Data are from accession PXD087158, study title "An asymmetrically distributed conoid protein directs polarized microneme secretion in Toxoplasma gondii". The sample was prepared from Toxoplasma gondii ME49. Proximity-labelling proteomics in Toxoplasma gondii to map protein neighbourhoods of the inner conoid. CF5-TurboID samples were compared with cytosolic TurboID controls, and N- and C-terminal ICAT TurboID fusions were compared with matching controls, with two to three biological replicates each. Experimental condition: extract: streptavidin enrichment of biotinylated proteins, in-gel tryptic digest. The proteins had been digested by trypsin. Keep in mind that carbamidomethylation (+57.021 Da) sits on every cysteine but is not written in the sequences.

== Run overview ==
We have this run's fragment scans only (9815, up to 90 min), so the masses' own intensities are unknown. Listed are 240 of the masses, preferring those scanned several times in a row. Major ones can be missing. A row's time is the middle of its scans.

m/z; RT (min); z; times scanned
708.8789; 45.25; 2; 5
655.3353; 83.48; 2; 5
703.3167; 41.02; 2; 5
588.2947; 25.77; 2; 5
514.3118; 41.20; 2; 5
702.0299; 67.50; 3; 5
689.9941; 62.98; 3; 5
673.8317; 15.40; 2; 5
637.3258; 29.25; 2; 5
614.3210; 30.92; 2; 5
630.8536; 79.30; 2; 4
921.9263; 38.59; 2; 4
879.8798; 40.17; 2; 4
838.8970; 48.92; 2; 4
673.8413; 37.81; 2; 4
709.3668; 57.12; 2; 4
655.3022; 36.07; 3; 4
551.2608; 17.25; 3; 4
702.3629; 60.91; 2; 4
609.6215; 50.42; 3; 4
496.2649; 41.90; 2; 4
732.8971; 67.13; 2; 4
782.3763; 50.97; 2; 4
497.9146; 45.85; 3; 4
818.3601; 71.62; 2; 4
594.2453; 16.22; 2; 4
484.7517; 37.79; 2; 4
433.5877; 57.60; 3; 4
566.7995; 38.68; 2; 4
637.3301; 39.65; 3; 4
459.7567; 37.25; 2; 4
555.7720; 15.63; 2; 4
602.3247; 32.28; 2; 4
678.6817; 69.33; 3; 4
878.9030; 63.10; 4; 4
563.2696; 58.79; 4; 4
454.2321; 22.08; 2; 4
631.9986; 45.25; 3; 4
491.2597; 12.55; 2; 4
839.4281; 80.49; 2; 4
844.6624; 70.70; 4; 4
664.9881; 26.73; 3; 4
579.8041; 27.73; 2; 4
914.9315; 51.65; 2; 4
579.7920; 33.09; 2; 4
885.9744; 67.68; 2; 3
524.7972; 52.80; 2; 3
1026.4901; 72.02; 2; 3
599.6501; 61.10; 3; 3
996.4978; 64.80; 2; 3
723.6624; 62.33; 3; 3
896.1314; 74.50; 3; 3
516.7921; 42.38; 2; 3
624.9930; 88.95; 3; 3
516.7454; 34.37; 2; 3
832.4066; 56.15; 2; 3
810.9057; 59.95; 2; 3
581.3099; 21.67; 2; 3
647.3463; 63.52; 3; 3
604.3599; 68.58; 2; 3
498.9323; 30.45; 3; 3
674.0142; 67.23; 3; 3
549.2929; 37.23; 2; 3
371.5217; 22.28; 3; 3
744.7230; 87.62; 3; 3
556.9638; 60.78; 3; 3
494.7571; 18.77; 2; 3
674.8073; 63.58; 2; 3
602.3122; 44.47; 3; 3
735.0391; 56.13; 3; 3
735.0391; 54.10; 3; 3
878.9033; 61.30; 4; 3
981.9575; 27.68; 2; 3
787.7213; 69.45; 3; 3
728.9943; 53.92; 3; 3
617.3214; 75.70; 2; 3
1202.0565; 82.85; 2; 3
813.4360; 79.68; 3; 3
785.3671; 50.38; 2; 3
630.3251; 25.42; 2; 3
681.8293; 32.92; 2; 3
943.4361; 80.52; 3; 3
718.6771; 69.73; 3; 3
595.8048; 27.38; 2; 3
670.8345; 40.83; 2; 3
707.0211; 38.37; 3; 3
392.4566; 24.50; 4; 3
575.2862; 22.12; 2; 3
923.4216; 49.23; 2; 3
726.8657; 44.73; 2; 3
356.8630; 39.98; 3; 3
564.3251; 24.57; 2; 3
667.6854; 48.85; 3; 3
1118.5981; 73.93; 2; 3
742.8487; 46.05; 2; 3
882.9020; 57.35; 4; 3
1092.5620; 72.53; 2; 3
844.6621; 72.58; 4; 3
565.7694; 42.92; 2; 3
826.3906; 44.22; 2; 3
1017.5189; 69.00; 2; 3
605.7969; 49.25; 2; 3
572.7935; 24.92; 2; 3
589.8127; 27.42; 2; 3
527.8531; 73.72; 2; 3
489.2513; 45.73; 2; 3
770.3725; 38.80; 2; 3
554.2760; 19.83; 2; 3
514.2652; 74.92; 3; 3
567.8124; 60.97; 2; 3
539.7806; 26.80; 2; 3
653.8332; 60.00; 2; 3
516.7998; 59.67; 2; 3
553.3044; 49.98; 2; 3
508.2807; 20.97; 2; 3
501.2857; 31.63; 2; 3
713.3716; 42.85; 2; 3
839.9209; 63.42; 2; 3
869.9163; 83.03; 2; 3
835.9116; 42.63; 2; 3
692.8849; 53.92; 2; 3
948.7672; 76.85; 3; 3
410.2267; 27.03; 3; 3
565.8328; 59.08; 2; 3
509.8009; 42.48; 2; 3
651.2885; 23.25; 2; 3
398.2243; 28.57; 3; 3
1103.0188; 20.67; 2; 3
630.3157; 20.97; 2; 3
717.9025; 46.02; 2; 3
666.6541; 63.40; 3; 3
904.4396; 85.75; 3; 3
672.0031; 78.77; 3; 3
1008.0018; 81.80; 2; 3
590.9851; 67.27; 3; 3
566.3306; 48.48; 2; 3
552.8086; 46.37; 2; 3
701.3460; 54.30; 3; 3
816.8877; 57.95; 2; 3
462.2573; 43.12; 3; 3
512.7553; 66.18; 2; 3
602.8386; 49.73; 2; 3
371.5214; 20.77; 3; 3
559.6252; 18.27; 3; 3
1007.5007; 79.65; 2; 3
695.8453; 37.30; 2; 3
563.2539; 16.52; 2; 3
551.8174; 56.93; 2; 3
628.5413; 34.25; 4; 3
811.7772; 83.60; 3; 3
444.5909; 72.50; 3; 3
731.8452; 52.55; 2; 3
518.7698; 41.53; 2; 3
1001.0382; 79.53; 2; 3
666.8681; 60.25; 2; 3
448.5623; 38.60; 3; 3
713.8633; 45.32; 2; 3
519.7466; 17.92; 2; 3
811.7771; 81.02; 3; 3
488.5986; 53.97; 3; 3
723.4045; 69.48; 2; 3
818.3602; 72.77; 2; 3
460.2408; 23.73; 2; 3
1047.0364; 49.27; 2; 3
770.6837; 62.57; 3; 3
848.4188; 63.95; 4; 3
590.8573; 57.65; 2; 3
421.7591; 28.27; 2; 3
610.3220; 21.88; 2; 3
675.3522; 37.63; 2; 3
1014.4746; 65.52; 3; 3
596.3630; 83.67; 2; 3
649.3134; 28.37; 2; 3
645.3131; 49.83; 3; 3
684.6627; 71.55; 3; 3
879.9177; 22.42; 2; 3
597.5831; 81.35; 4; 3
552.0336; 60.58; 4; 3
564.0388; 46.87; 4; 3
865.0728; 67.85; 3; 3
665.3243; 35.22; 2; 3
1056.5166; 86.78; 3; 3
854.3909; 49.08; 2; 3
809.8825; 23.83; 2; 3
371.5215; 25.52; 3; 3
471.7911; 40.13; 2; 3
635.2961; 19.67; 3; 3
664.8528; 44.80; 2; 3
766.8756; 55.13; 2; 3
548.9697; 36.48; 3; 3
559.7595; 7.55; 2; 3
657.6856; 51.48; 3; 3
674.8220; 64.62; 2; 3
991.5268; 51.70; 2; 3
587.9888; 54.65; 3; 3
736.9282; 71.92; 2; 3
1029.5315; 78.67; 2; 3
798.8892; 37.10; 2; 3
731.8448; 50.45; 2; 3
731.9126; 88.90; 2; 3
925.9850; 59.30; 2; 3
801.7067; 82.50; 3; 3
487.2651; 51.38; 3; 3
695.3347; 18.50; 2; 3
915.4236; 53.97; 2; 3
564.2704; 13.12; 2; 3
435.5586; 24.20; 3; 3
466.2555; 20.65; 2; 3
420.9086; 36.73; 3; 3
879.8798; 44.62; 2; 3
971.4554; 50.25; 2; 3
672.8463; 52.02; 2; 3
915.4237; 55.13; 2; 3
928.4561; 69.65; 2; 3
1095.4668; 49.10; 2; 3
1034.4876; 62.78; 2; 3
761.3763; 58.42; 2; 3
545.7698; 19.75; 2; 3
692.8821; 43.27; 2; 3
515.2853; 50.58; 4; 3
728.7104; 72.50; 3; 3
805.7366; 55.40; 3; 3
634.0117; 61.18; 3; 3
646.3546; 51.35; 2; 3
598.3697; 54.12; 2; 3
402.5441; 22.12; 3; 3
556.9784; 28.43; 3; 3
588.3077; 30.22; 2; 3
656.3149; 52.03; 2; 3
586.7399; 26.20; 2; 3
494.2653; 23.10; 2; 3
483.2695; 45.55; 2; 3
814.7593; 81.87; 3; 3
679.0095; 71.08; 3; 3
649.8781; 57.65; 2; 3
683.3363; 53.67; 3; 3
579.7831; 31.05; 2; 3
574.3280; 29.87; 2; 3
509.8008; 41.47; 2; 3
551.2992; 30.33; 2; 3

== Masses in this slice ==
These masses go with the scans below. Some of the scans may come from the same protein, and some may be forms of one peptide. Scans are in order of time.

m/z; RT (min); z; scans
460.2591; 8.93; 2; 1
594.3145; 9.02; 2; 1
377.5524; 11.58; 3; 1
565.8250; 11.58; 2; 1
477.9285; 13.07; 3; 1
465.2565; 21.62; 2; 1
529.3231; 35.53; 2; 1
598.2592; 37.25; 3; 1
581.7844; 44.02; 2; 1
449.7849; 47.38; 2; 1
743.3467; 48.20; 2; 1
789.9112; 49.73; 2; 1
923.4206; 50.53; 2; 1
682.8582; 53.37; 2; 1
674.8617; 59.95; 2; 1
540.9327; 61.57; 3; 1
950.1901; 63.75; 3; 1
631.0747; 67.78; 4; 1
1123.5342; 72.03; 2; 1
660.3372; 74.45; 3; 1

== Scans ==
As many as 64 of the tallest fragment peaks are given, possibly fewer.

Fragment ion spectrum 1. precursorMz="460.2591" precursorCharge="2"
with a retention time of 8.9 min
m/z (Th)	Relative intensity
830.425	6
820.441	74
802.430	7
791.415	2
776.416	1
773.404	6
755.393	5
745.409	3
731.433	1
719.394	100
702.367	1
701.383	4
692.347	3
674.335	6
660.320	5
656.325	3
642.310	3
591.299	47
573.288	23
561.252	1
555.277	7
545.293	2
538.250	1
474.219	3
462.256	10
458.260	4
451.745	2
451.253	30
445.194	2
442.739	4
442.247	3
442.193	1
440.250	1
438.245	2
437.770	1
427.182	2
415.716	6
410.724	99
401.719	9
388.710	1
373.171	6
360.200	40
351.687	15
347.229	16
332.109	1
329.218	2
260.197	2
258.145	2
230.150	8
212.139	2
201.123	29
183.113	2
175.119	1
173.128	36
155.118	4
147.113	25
Assignment: VTKEDSIK 0.99
Fragment annotation: 719.394 = y6, 410.724 = y7++, 820.441 = y7, 591.299 = y5, 360.200 = y6++, 173.128 = a2, 451.253 = precursor-H2O++, 201.123 = b2, 147.113 = y1, 573.288 = b5, 347.229 = y3, 351.687 = y6-NH3++, 462.256 = y4, 401.719 = y7-H2O++, 230.150 = TK internal, 555.277 = b5-H2O, 802.430 = y7-H2O, 773.404 = b7, 373.171 = KED internal, 660.320 = b6, 755.393 = b7-H2O, 701.383 = y6-H2O, 458.260 = b4, 745.409 = a7, 642.310 = b6-H2O, 474.219 = TKED internal, 451.745 = precursor-NH3++, 212.139 = TK-H2O internal, 183.113 = b2-H2O, 545.293 = a5, 329.218 = b3, 260.197 = y2, 258.145 = KE internal, 445.194 = EDSI internal, 332.109 = EDS internal, 440.250 = b4-H2O, 702.367 = y6-NH3

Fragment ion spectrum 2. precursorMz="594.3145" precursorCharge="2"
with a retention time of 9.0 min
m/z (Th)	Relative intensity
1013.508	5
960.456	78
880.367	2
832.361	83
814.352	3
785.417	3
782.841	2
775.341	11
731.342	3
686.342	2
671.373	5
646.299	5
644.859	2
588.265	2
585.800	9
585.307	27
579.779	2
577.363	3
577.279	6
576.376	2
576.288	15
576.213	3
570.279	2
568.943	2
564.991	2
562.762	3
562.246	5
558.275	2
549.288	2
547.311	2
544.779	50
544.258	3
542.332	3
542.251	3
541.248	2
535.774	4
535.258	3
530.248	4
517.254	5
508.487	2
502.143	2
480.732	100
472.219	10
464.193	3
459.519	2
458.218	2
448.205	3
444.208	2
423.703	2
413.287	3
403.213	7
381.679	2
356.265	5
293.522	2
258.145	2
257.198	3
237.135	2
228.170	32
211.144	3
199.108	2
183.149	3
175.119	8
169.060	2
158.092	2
Assignment: VKKGEENPMR 0.99
Fragment annotation: 480.732 = y8++, 832.361 = y7, 960.456 = y8, 544.779 = y9++, 228.170 = b2, 585.307 = precursor-H2O++, 775.341 = y6, 472.219 = y8-NH3++, 585.800 = precursor-NH3++, 175.119 = y1, 403.213 = y3, 646.299 = y5, 1013.508 = b9, 356.265 = b3, 671.373 = b6, 517.254 = y4, 535.774 = y9-H2O++, 257.198 = KK internal, 814.352 = y7-H2O, 785.417 = b7, 413.287 = b4, 211.144 = b2-NH3, 542.332 = b5, 158.092 = y1-NH3, 444.208 = KGEE internal

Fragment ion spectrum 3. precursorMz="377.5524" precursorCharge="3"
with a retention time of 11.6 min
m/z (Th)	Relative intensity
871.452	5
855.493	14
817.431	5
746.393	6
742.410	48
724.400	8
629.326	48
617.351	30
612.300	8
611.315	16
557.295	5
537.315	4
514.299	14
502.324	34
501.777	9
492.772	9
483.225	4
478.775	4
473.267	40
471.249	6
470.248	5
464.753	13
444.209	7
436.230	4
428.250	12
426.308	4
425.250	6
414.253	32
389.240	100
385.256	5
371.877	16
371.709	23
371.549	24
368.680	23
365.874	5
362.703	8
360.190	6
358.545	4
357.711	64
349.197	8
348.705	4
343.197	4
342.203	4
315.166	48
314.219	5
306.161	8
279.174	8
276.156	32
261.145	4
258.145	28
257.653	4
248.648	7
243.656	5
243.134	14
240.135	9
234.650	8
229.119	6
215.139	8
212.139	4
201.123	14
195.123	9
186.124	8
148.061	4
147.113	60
Assignment: GKKAEDILEK 0.99
Fragment annotation: 389.240 = y3, 147.113 = y1, 742.410 = b7, 629.326 = b6, 315.166 = b6++, 473.267 = y8++, 502.324 = y4, 276.156 = y2, 617.351 = y5, 258.145 = y2-H2O, 371.549 = precursor-H2O+++, 371.709 = b7++, 611.315 = b6-H2O, 371.877 = precursor-NH3+++, 514.299 = b5, 855.493 = b8, 201.123 = DI-CO internal, 243.134 = LE internal, 464.753 = y8-NH3++, 428.250 = b8++, 195.123 = y3++, 492.772 = b9++, 724.400 = b7-H2O, 306.161 = b6-H2O++, 186.124 = b2, 362.703 = b7-H2O++, 612.300 = b6-NH3, 215.139 = LE-CO internal, 444.209 = KAED internal, 248.648 = b5-H2O++, 746.393 = y6, 229.119 = DI internal, 471.249 = EDIL internal, 817.431 = y7, 314.219 = b3, 385.256 = b4, 537.315 = y9++, 358.545 = y9+++, 257.653 = b5++, 342.203 = DIL internal

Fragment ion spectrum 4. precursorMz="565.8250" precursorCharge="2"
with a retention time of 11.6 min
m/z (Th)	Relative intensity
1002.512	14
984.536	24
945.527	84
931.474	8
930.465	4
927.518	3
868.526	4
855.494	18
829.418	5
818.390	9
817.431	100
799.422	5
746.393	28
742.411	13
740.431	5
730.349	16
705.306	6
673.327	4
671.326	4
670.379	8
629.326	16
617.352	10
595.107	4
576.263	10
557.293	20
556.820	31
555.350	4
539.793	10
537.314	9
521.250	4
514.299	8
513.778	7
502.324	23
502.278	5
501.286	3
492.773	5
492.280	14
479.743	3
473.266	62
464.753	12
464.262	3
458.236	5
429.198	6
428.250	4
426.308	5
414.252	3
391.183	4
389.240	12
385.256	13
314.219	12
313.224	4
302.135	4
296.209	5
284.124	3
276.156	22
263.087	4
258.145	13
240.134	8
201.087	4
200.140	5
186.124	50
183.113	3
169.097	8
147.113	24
The same neutral mass as scan 3, in a different charge state and at about the same time. The peaks in common include that scan's y2, y3, y4, y5, y6, y7, y8++ and y9++.
Assignment: GKKAEDILEK 0.99
Fragment annotation: 817.431 = y7, 945.527 = y8, 473.266 = y8++, 186.124 = b2, 556.820 = precursor-H2O++, 746.393 = y6, 147.113 = y1, 984.536 = b9, 502.324 = y4, 276.156 = y2, 855.494 = b8, 629.326 = b6, 742.411 = b7, 385.256 = b4, 258.145 = y2-H2O, 464.753 = y8-NH3++, 314.219 = b3, 389.240 = y3, 617.352 = y5, 537.314 = y9++, 514.299 = b5, 169.097 = b2-NH3, 429.198 = AEDI internal, 799.422 = y7-H2O, 296.209 = b3-H2O, 492.773 = b9++, 200.140 = KA internal, 428.250 = b8++, 201.087 = AE internal, 927.518 = y8-H2O, 464.262 = y8-H2O++

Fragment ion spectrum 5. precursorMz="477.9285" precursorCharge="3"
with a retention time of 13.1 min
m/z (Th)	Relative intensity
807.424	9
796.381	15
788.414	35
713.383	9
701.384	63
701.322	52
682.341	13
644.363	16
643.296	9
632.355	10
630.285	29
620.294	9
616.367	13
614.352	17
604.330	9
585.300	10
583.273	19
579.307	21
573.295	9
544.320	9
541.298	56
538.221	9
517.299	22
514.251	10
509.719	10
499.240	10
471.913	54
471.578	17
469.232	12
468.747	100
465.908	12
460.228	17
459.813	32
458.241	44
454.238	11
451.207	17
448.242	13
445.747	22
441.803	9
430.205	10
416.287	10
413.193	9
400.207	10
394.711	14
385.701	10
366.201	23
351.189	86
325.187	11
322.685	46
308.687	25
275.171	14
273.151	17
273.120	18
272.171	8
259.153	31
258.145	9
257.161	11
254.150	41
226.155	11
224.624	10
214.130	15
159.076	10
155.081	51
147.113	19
Assignment: GRHPPVSPSLEQK 0.99
Fragment annotation: 351.189 = b3, 701.384 = y6, 541.298 = y10++, 322.685 = b6++, 458.241 = b9++, 788.414 = y7, 259.153 = y4++, 366.201 = b7++, 517.299 = y4, 579.307 = b11++, 147.113 = y1, 273.151 = b5++, 644.363 = b6, 214.130 = b2, 394.711 = y7++, 275.171 = y2, 616.367 = a6, 448.242 = b4, 257.161 = y2-H2O, 224.624 = b4++, 604.330 = y5, 258.145 = y2-NH3, 713.383 = b7-H2O

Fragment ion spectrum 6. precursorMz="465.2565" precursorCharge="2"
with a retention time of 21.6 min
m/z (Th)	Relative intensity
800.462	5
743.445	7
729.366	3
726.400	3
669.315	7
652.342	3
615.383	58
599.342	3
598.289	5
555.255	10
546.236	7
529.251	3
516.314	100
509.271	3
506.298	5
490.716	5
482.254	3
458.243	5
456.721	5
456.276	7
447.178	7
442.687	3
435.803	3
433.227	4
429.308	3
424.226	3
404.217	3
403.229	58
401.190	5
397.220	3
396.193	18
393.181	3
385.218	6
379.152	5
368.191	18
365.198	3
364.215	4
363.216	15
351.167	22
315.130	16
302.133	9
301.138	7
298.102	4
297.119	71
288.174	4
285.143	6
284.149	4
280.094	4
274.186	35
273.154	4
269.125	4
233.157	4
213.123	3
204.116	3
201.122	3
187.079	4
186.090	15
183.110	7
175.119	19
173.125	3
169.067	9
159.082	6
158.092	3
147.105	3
Assignment: EGQVLEVR 0.99
Fragment annotation: 516.314 = y4, 297.119 = b3-H2O, 403.229 = y3, 615.383 = y5, 274.186 = y2, 175.119 = y1, 315.130 = b3, 363.216 = y6-H2O++, 743.445 = y6, 385.218 = y3-H2O, 800.462 = y7, 298.102 = b3-NH3, 509.271 = b5-H2O, 158.092 = y1-NH3

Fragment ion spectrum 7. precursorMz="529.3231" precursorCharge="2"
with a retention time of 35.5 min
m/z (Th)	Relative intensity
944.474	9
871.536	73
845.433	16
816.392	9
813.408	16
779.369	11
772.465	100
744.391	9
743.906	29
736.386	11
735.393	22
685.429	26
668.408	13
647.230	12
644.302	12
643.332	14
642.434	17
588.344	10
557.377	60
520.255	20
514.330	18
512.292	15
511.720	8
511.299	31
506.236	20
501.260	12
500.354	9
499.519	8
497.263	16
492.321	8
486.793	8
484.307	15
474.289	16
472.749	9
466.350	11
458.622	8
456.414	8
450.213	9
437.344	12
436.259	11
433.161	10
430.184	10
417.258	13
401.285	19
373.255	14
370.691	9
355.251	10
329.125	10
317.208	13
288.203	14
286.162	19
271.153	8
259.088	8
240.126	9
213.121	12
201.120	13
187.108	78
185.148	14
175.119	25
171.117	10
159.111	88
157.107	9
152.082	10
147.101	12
Assignment: SVVSQGVILR 0.99
Fragment annotation: 772.465 = y7, 159.111 = a2, 187.108 = b2, 871.536 = y8, 557.377 = y5, 685.429 = y6, 175.119 = y1, 401.285 = y3, 288.203 = y2, 668.408 = y6-NH3, 501.260 = b5, 157.107 = y1-H2O, 500.354 = y4

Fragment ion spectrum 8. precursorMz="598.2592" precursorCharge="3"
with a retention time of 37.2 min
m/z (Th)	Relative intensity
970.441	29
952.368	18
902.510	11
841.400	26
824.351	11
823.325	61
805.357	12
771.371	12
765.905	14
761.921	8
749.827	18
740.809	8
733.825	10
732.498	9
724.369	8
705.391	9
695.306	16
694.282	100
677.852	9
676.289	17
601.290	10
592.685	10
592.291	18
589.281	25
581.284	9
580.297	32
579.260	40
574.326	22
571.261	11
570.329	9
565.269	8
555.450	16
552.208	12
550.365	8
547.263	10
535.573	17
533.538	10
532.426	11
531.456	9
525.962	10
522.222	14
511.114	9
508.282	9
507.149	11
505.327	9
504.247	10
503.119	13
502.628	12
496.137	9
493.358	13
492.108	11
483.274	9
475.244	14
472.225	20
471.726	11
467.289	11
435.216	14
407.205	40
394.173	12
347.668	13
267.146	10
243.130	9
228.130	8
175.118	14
Assignment: FFRQDFEEN[Deamidated]GSMER 0.99
Fragment annotation: 694.282 = y6, 823.325 = y7, 579.260 = y5, 970.441 = b7, 841.400 = b6, 952.368 = y8, 175.118 = y1, 347.668 = b5++, 267.146 = a2, 547.263 = FRQD internal, 740.809 = y12-H2O++

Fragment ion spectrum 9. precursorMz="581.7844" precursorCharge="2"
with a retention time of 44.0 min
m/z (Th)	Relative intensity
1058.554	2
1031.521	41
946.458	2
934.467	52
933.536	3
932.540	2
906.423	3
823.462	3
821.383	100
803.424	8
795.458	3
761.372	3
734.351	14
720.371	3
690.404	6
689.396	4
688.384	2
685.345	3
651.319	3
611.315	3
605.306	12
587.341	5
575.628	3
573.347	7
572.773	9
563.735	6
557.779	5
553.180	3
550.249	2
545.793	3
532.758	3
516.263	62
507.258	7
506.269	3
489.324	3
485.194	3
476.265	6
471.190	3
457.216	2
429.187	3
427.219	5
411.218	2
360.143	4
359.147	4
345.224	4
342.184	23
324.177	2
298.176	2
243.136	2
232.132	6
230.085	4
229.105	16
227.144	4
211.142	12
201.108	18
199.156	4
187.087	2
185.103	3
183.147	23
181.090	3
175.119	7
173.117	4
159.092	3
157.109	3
Assignment: MPISEEMLGR 0.99
Fragment annotation: 821.383 = y7, 516.263 = y9++, 934.467 = y8, 1031.521 = y9, 342.184 = b3, 201.108 = a2, 734.351 = y6, 605.306 = y5, 572.773 = precursor-H2O++, 507.258 = y9-H2O++, 175.119 = y1, 476.265 = y4, 427.219 = PISE internal, 345.224 = y3, 157.109 = y1-H2O, 324.177 = b3-H2O, 298.176 = PIS internal

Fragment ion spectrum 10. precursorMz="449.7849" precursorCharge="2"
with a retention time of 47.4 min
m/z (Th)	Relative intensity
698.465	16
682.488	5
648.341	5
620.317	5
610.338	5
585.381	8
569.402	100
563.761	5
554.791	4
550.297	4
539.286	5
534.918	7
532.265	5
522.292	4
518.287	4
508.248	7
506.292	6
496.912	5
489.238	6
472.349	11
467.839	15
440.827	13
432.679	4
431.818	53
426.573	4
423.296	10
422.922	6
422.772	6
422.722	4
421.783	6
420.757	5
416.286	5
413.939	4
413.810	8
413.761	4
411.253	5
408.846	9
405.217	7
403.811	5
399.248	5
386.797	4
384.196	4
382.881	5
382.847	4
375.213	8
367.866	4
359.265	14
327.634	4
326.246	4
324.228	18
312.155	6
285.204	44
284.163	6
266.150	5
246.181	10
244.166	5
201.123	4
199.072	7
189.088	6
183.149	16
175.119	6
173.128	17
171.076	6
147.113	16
Assignment: ESLPLLVK 0.99
Fragment annotation: 569.402 = y5, 285.204 = y5++, 324.228 = LPL internal, 147.113 = y1, 359.265 = y3, 472.349 = y4, 246.181 = y2, 423.296 = PLLV internal, 199.072 = b2-H2O, 312.155 = b3-H2O, 189.088 = a2, 682.488 = y6, 326.246 = LLV internal, 522.292 = b5-H2O

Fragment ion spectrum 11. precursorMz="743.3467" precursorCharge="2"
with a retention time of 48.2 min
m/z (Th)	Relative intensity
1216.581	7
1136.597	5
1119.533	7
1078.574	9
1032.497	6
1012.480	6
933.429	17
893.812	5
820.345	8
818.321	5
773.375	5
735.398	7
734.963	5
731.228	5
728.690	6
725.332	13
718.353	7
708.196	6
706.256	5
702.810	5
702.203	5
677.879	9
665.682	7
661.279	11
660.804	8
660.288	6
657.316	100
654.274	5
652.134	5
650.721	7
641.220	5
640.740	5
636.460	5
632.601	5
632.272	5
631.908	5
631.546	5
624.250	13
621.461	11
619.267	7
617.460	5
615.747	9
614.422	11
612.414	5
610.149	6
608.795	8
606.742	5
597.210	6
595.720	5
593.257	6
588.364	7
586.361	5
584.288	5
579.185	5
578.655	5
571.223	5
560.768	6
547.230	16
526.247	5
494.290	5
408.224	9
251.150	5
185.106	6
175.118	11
Assignment: GDPPSVLCIPCDR 0.99
Fragment annotation: 657.316 = y11++, 933.429 = y7, 547.230 = y4, 175.118 = y1, 820.345 = y6, 608.795 = y10++, 1216.581 = y10, 1119.533 = y9, 1032.497 = y8

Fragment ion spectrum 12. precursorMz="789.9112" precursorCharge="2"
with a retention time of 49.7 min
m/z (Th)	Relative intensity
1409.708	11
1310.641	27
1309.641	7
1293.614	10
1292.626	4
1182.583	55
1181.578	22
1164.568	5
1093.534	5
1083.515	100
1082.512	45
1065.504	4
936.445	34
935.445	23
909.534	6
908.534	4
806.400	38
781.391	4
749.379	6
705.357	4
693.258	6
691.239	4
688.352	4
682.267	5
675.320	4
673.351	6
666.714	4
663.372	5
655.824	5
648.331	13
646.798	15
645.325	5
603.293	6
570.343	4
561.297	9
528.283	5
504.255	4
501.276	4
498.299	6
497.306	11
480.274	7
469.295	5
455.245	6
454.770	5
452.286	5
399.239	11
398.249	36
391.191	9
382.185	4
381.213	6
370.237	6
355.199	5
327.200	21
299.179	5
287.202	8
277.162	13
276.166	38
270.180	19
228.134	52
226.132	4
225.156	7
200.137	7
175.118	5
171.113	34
Assignment: AVVQVFEGTSGIDTR 0.99
Fragment annotation: 1082.512 = y10, 276.166 = y2, 806.400 = y8, 171.113 = b2, 935.445 = y9, 1181.578 = y11, 327.200 = VVQ internal, 270.180 = b3, 646.798 = y12-NH3++, 648.331 = y6, 497.306 = b5, 391.191 = y3, 561.297 = y5, 1309.641 = y12, 480.274 = b5-NH3, 381.213 = b4-NH3, 749.379 = y7, 1164.568 = y11-NH3, 175.118 = y1, 781.391 = precursor-NH3++, 1292.626 = y12-NH3

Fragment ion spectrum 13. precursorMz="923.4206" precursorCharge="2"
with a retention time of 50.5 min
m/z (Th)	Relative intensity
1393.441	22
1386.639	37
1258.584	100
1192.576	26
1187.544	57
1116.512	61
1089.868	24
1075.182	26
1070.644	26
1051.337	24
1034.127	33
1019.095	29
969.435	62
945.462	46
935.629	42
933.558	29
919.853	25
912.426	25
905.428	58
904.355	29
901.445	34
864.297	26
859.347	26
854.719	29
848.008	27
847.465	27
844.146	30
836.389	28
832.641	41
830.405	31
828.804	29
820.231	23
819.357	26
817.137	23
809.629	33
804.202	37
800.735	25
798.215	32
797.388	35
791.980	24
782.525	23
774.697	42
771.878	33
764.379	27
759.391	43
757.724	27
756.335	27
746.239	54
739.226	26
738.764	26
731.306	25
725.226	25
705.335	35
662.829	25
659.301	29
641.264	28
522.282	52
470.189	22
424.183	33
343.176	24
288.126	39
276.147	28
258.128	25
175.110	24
Assignment: SPPSCGSDLTQRPCQR 0.60
Fragment annotation: 945.462 = y7

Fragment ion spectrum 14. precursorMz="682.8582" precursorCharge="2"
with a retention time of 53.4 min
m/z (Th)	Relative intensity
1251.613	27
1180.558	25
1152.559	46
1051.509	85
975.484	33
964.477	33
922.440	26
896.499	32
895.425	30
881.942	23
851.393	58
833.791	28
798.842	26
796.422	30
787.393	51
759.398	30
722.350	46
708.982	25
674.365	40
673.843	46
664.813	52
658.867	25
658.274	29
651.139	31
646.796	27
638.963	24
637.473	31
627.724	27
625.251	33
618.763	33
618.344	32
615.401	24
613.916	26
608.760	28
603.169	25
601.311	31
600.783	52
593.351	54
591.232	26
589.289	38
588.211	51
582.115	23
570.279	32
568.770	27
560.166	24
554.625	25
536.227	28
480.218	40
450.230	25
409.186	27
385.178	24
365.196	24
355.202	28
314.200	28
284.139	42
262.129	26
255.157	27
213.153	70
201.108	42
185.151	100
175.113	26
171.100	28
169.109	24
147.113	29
Assignment: VLTSLEELAM[Oxidation]SR 0.99
Fragment annotation: 1051.509 = y9, 851.393 = y7, 787.393 = y7-CH4SO, 1152.559 = y10, 722.350 = y6, 964.477 = y8, 409.186 = y3

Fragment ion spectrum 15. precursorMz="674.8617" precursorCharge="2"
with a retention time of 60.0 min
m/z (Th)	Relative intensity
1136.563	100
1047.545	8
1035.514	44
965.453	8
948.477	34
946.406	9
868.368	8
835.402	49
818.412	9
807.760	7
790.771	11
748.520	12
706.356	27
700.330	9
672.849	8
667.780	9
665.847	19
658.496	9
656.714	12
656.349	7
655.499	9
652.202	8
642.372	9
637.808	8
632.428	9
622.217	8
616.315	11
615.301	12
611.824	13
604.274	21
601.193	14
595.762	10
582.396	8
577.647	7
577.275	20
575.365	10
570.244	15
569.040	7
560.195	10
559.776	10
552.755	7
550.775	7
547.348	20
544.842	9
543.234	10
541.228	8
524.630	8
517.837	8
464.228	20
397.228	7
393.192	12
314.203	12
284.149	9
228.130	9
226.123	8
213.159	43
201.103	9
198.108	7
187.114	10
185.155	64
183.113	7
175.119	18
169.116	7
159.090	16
Against scan 14, the neutral mass is about 15.99 Da lighter. Moved by the same mass: that scan's y3 to 393.192, y6 to 706.356, y7 to 835.402, y8 to 948.477, y9 to 1035.514.
Assignment: VLTSLEELAMSR 0.99
Fragment annotation: 1136.563 = y10, 835.402 = y7, 1035.514 = y9, 213.159 = b2, 948.477 = y8, 706.356 = y6, 464.228 = y4, 175.119 = y1, 393.192 = y3, 559.776 = y10-H2O++

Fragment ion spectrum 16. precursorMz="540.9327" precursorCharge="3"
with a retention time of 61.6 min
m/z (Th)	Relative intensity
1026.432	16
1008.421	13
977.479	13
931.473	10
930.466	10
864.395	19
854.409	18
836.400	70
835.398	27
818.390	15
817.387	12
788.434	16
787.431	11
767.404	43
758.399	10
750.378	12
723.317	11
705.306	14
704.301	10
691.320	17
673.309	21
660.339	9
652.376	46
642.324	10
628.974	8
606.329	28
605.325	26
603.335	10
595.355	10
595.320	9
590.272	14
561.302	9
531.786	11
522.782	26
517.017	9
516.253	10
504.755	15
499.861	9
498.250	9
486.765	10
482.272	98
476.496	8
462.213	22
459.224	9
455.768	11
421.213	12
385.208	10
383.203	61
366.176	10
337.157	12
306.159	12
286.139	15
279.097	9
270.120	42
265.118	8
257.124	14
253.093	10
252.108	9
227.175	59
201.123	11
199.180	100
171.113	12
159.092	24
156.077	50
Assignment: WFQQTYDGIVLNH 0.99
Fragment annotation: 482.272 = y4, 383.203 = y3, 156.077 = y1, 652.376 = y6, 767.404 = y7, 270.120 = y2, 159.092 = W immonium, 462.213 = b3, 673.309 = b5-H2O, 691.320 = b5, 1026.432 = b8, 286.139 = DGI internal, 590.272 = b4, 257.124 = QQ internal, 1008.421 = b8-H2O, 306.159 = a2, 750.378 = y7-NH3, 171.113 = GI internal, 253.093 = y2-NH3, 595.355 = y5, 931.473 = y8 isotope, 385.208 = DGIV internal, 366.176 = y3-NH3, 930.466 = y8, 279.097 = YD internal, 252.108 = y2-H2O, 265.118 = TY internal

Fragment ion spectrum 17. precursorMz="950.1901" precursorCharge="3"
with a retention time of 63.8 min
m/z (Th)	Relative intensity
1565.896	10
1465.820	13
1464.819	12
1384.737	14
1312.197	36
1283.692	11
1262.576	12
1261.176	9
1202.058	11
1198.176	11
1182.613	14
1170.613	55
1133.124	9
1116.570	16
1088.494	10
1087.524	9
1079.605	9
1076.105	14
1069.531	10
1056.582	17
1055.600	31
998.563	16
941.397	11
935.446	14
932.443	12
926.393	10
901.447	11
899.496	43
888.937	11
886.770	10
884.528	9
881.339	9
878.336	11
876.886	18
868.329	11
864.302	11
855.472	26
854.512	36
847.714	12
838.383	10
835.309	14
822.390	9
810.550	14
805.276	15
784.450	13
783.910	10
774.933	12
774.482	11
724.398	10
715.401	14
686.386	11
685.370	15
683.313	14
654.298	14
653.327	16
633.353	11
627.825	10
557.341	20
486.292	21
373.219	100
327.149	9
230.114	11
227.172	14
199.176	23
Assignment: LLTQELRPQQGTVTLDGVDVQAIPTR 0.90
Fragment annotation: 373.219 = y3, 1170.613 = y11, 899.496 = y8, 854.512 = b7, 1055.600 = y10, 557.341 = y5, 998.563 = y9, 227.172 = b2, 1384.737 = y13, 1465.820 = y14-H2O, 1464.819 = b13, 774.933 = b14-NH3++, 1283.692 = y12, 633.353 = y12-H2O++, 230.114 = TQ internal, 724.398 = b13-NH3++, 1261.176 = y23++

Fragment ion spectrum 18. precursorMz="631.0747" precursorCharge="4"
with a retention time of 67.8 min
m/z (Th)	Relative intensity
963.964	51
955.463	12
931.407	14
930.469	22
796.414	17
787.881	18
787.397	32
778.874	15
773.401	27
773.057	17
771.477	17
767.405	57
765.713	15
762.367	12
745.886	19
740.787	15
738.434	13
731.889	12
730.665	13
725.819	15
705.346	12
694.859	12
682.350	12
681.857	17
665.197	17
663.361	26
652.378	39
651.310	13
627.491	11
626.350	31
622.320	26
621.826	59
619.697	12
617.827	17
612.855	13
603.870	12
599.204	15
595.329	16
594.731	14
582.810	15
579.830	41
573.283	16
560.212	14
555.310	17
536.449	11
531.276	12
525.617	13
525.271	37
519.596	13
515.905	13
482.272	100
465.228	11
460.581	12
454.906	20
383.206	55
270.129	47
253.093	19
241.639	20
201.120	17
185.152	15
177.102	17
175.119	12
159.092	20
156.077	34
Relative to scan 16, this peptide measures about 900.49 Da heavier. Recurring here: scan 16's y1, y3, y4, y6, y7 and y8.
Assignment: VTKEDSIKWFQQTYDGIVLNH 0.99
Fragment annotation: 482.272 = y4, 767.405 = y7, 383.206 = y3, 963.964 = b16++, 652.378 = y6, 156.077 = y1, 787.397 = b13-H2O++, 773.401 = b7, 930.469 = y8, 241.639 = y4++, 159.092 = W immonium, 454.906 = b11+++, 253.093 = y2-NH3, 745.886 = b12++, 681.857 = b11++, 201.120 = b2, 617.827 = b10++, 796.414 = b13++, 573.283 = b5, 955.463 = b16-NH3++, 531.276 = b13+++

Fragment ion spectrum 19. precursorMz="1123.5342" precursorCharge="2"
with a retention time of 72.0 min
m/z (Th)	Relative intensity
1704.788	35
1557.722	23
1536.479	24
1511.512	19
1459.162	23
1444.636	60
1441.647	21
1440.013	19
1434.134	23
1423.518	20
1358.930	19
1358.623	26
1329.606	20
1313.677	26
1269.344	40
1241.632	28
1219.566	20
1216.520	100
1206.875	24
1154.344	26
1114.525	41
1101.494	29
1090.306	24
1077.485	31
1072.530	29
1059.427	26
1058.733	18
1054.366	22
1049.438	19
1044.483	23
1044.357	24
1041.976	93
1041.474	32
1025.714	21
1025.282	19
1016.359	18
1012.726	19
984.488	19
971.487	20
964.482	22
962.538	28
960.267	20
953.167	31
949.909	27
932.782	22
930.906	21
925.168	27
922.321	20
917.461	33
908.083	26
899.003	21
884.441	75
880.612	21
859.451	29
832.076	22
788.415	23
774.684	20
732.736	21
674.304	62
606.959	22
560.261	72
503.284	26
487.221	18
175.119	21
Assignment: VLAEEFLDIN[Deamidated]GCPINPQCR 0.99
Fragment annotation: 1216.520 = y10, 884.441 = y7, 560.261 = y4, 674.304 = y5, 1444.636 = y12, 1114.525 = precursor-H2O++, 1704.788 = y14, 917.461 = b8, 1101.494 = y9, 1557.722 = y13, 175.119 = y1, 1329.606 = y11

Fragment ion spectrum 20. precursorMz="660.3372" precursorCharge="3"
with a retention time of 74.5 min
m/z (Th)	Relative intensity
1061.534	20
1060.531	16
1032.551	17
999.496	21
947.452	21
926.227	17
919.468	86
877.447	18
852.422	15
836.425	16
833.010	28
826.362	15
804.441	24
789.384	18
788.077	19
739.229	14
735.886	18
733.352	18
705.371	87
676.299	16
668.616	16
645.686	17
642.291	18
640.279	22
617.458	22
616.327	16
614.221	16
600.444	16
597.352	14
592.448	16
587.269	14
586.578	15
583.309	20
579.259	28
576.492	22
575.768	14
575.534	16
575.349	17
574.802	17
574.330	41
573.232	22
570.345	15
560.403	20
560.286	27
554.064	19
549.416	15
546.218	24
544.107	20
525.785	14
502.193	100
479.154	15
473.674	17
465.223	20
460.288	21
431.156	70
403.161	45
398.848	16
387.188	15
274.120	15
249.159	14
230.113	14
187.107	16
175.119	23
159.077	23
Assignment: EM[Oxidation]IQTGISAIDVMNSVVR 0.99
Fragment annotation: 705.371 = y6, 919.468 = y8, 574.330 = y5, 804.441 = y7, 175.119 = y1, 460.288 = y4, 947.452 = b9, 1061.534 = b10 isotope, 789.384 = b7, 1032.551 = y9, 1060.531 = b10, 676.299 = b6, 387.188 = SAID internal

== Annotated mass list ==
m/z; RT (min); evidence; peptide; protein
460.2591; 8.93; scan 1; VTKEDSIK; RPL11
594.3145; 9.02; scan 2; VKKGEENPMR; RPL11
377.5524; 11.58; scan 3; GKKAEDILEK; RPL11
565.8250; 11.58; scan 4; GKKAEDILEK; RPL11
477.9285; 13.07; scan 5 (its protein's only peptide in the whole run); GRHPPVSPSLEQK; Ubiquitin-like modifier-activating enzyme 5 (A0A125YMG7) (rests on one peptide)
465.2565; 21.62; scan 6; EGQVLEVR; Vacuolar proton pump subunit B (A0A125YPJ1)
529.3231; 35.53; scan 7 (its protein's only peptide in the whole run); SVVSQGVILR; Dynactin subunit 5 (S8EXU6) (rests on one peptide)
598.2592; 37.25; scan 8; FFRQDFEEN[Deamidated]GSMER; Vacuolar proton pump subunit B (A0A125YPJ1)
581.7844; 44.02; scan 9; MPISEEMLGR; Vacuolar proton pump subunit B (A0A125YPJ1)
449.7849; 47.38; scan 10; ESLPLLVK; ABC transporter transmembrane region domain-containing protein (A0A125YYJ9)
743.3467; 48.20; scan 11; GDPPSVLCIPCDR; PH domain-containing protein (A0A7J6K8Y2)
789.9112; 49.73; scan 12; AVVQVFEGTSGIDTR; Vacuolar proton pump subunit B (A0A125YPJ1)
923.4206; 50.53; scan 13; SPPSCGSDLTQRPCQR (uncertain); PH domain-containing protein (A0A7J6K8Y2), if the peptide is right
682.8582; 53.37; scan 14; VLTSLEELAM[Oxidation]SR; PH domain-containing protein (A0A7J6K8Y2)
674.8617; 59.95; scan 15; VLTSLEELAMSR; PH domain-containing protein (A0A7J6K8Y2)
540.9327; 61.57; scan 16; WFQQTYDGIVLNH; RPL11
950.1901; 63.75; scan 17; LLTQELRPQQGTVTLDGVDVQAIPTR; ABC transporter transmembrane region domain-containing protein (A0A125YYJ9)
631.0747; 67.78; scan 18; VTKEDSIKWFQQTYDGIVLNH; RPL11
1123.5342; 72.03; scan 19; VLAEEFLDIN[Deamidated]GCPINPQCR; Vacuolar proton pump subunit B (A0A125YPJ1)
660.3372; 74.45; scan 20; EM[Oxidation]IQTGISAIDVMNSVVR; Vacuolar proton pump subunit B (A0A125YPJ1)

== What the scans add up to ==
- Scans 1, 2, 3, 4, 16 and 18: 5 peptides of Ribosomal protein RPL11 (RPL11, A0A125YTH5). These scans cover residues 2-11, 74-83 and 155-175 of its 175 residues.
- Scans 6, 8, 9, 12, 19 and 20: 6 peptides of Vacuolar proton pump subunit B (TGME49_219800, A0A125YPJ1). These scans cover residues 66-73, 77-91, 104-113, 128-146, 151-168 and 225-238 of its 505 residues.
- Scans 10 and 17: 2 peptides of ABC transporter transmembrane region domain-containing protein (TGME49_209190, A0A125YYJ9). These scans cover residues 438-445 and 556-581 of its 798 residues.
- Scans 11, 14 and 15: 2 peptides of PH domain-containing protein (TGRH88_036900, A0A7J6K8Y2). These scans cover residues 594-605 and 780-792 of its 1323 residues. Scan 13 may belong here too.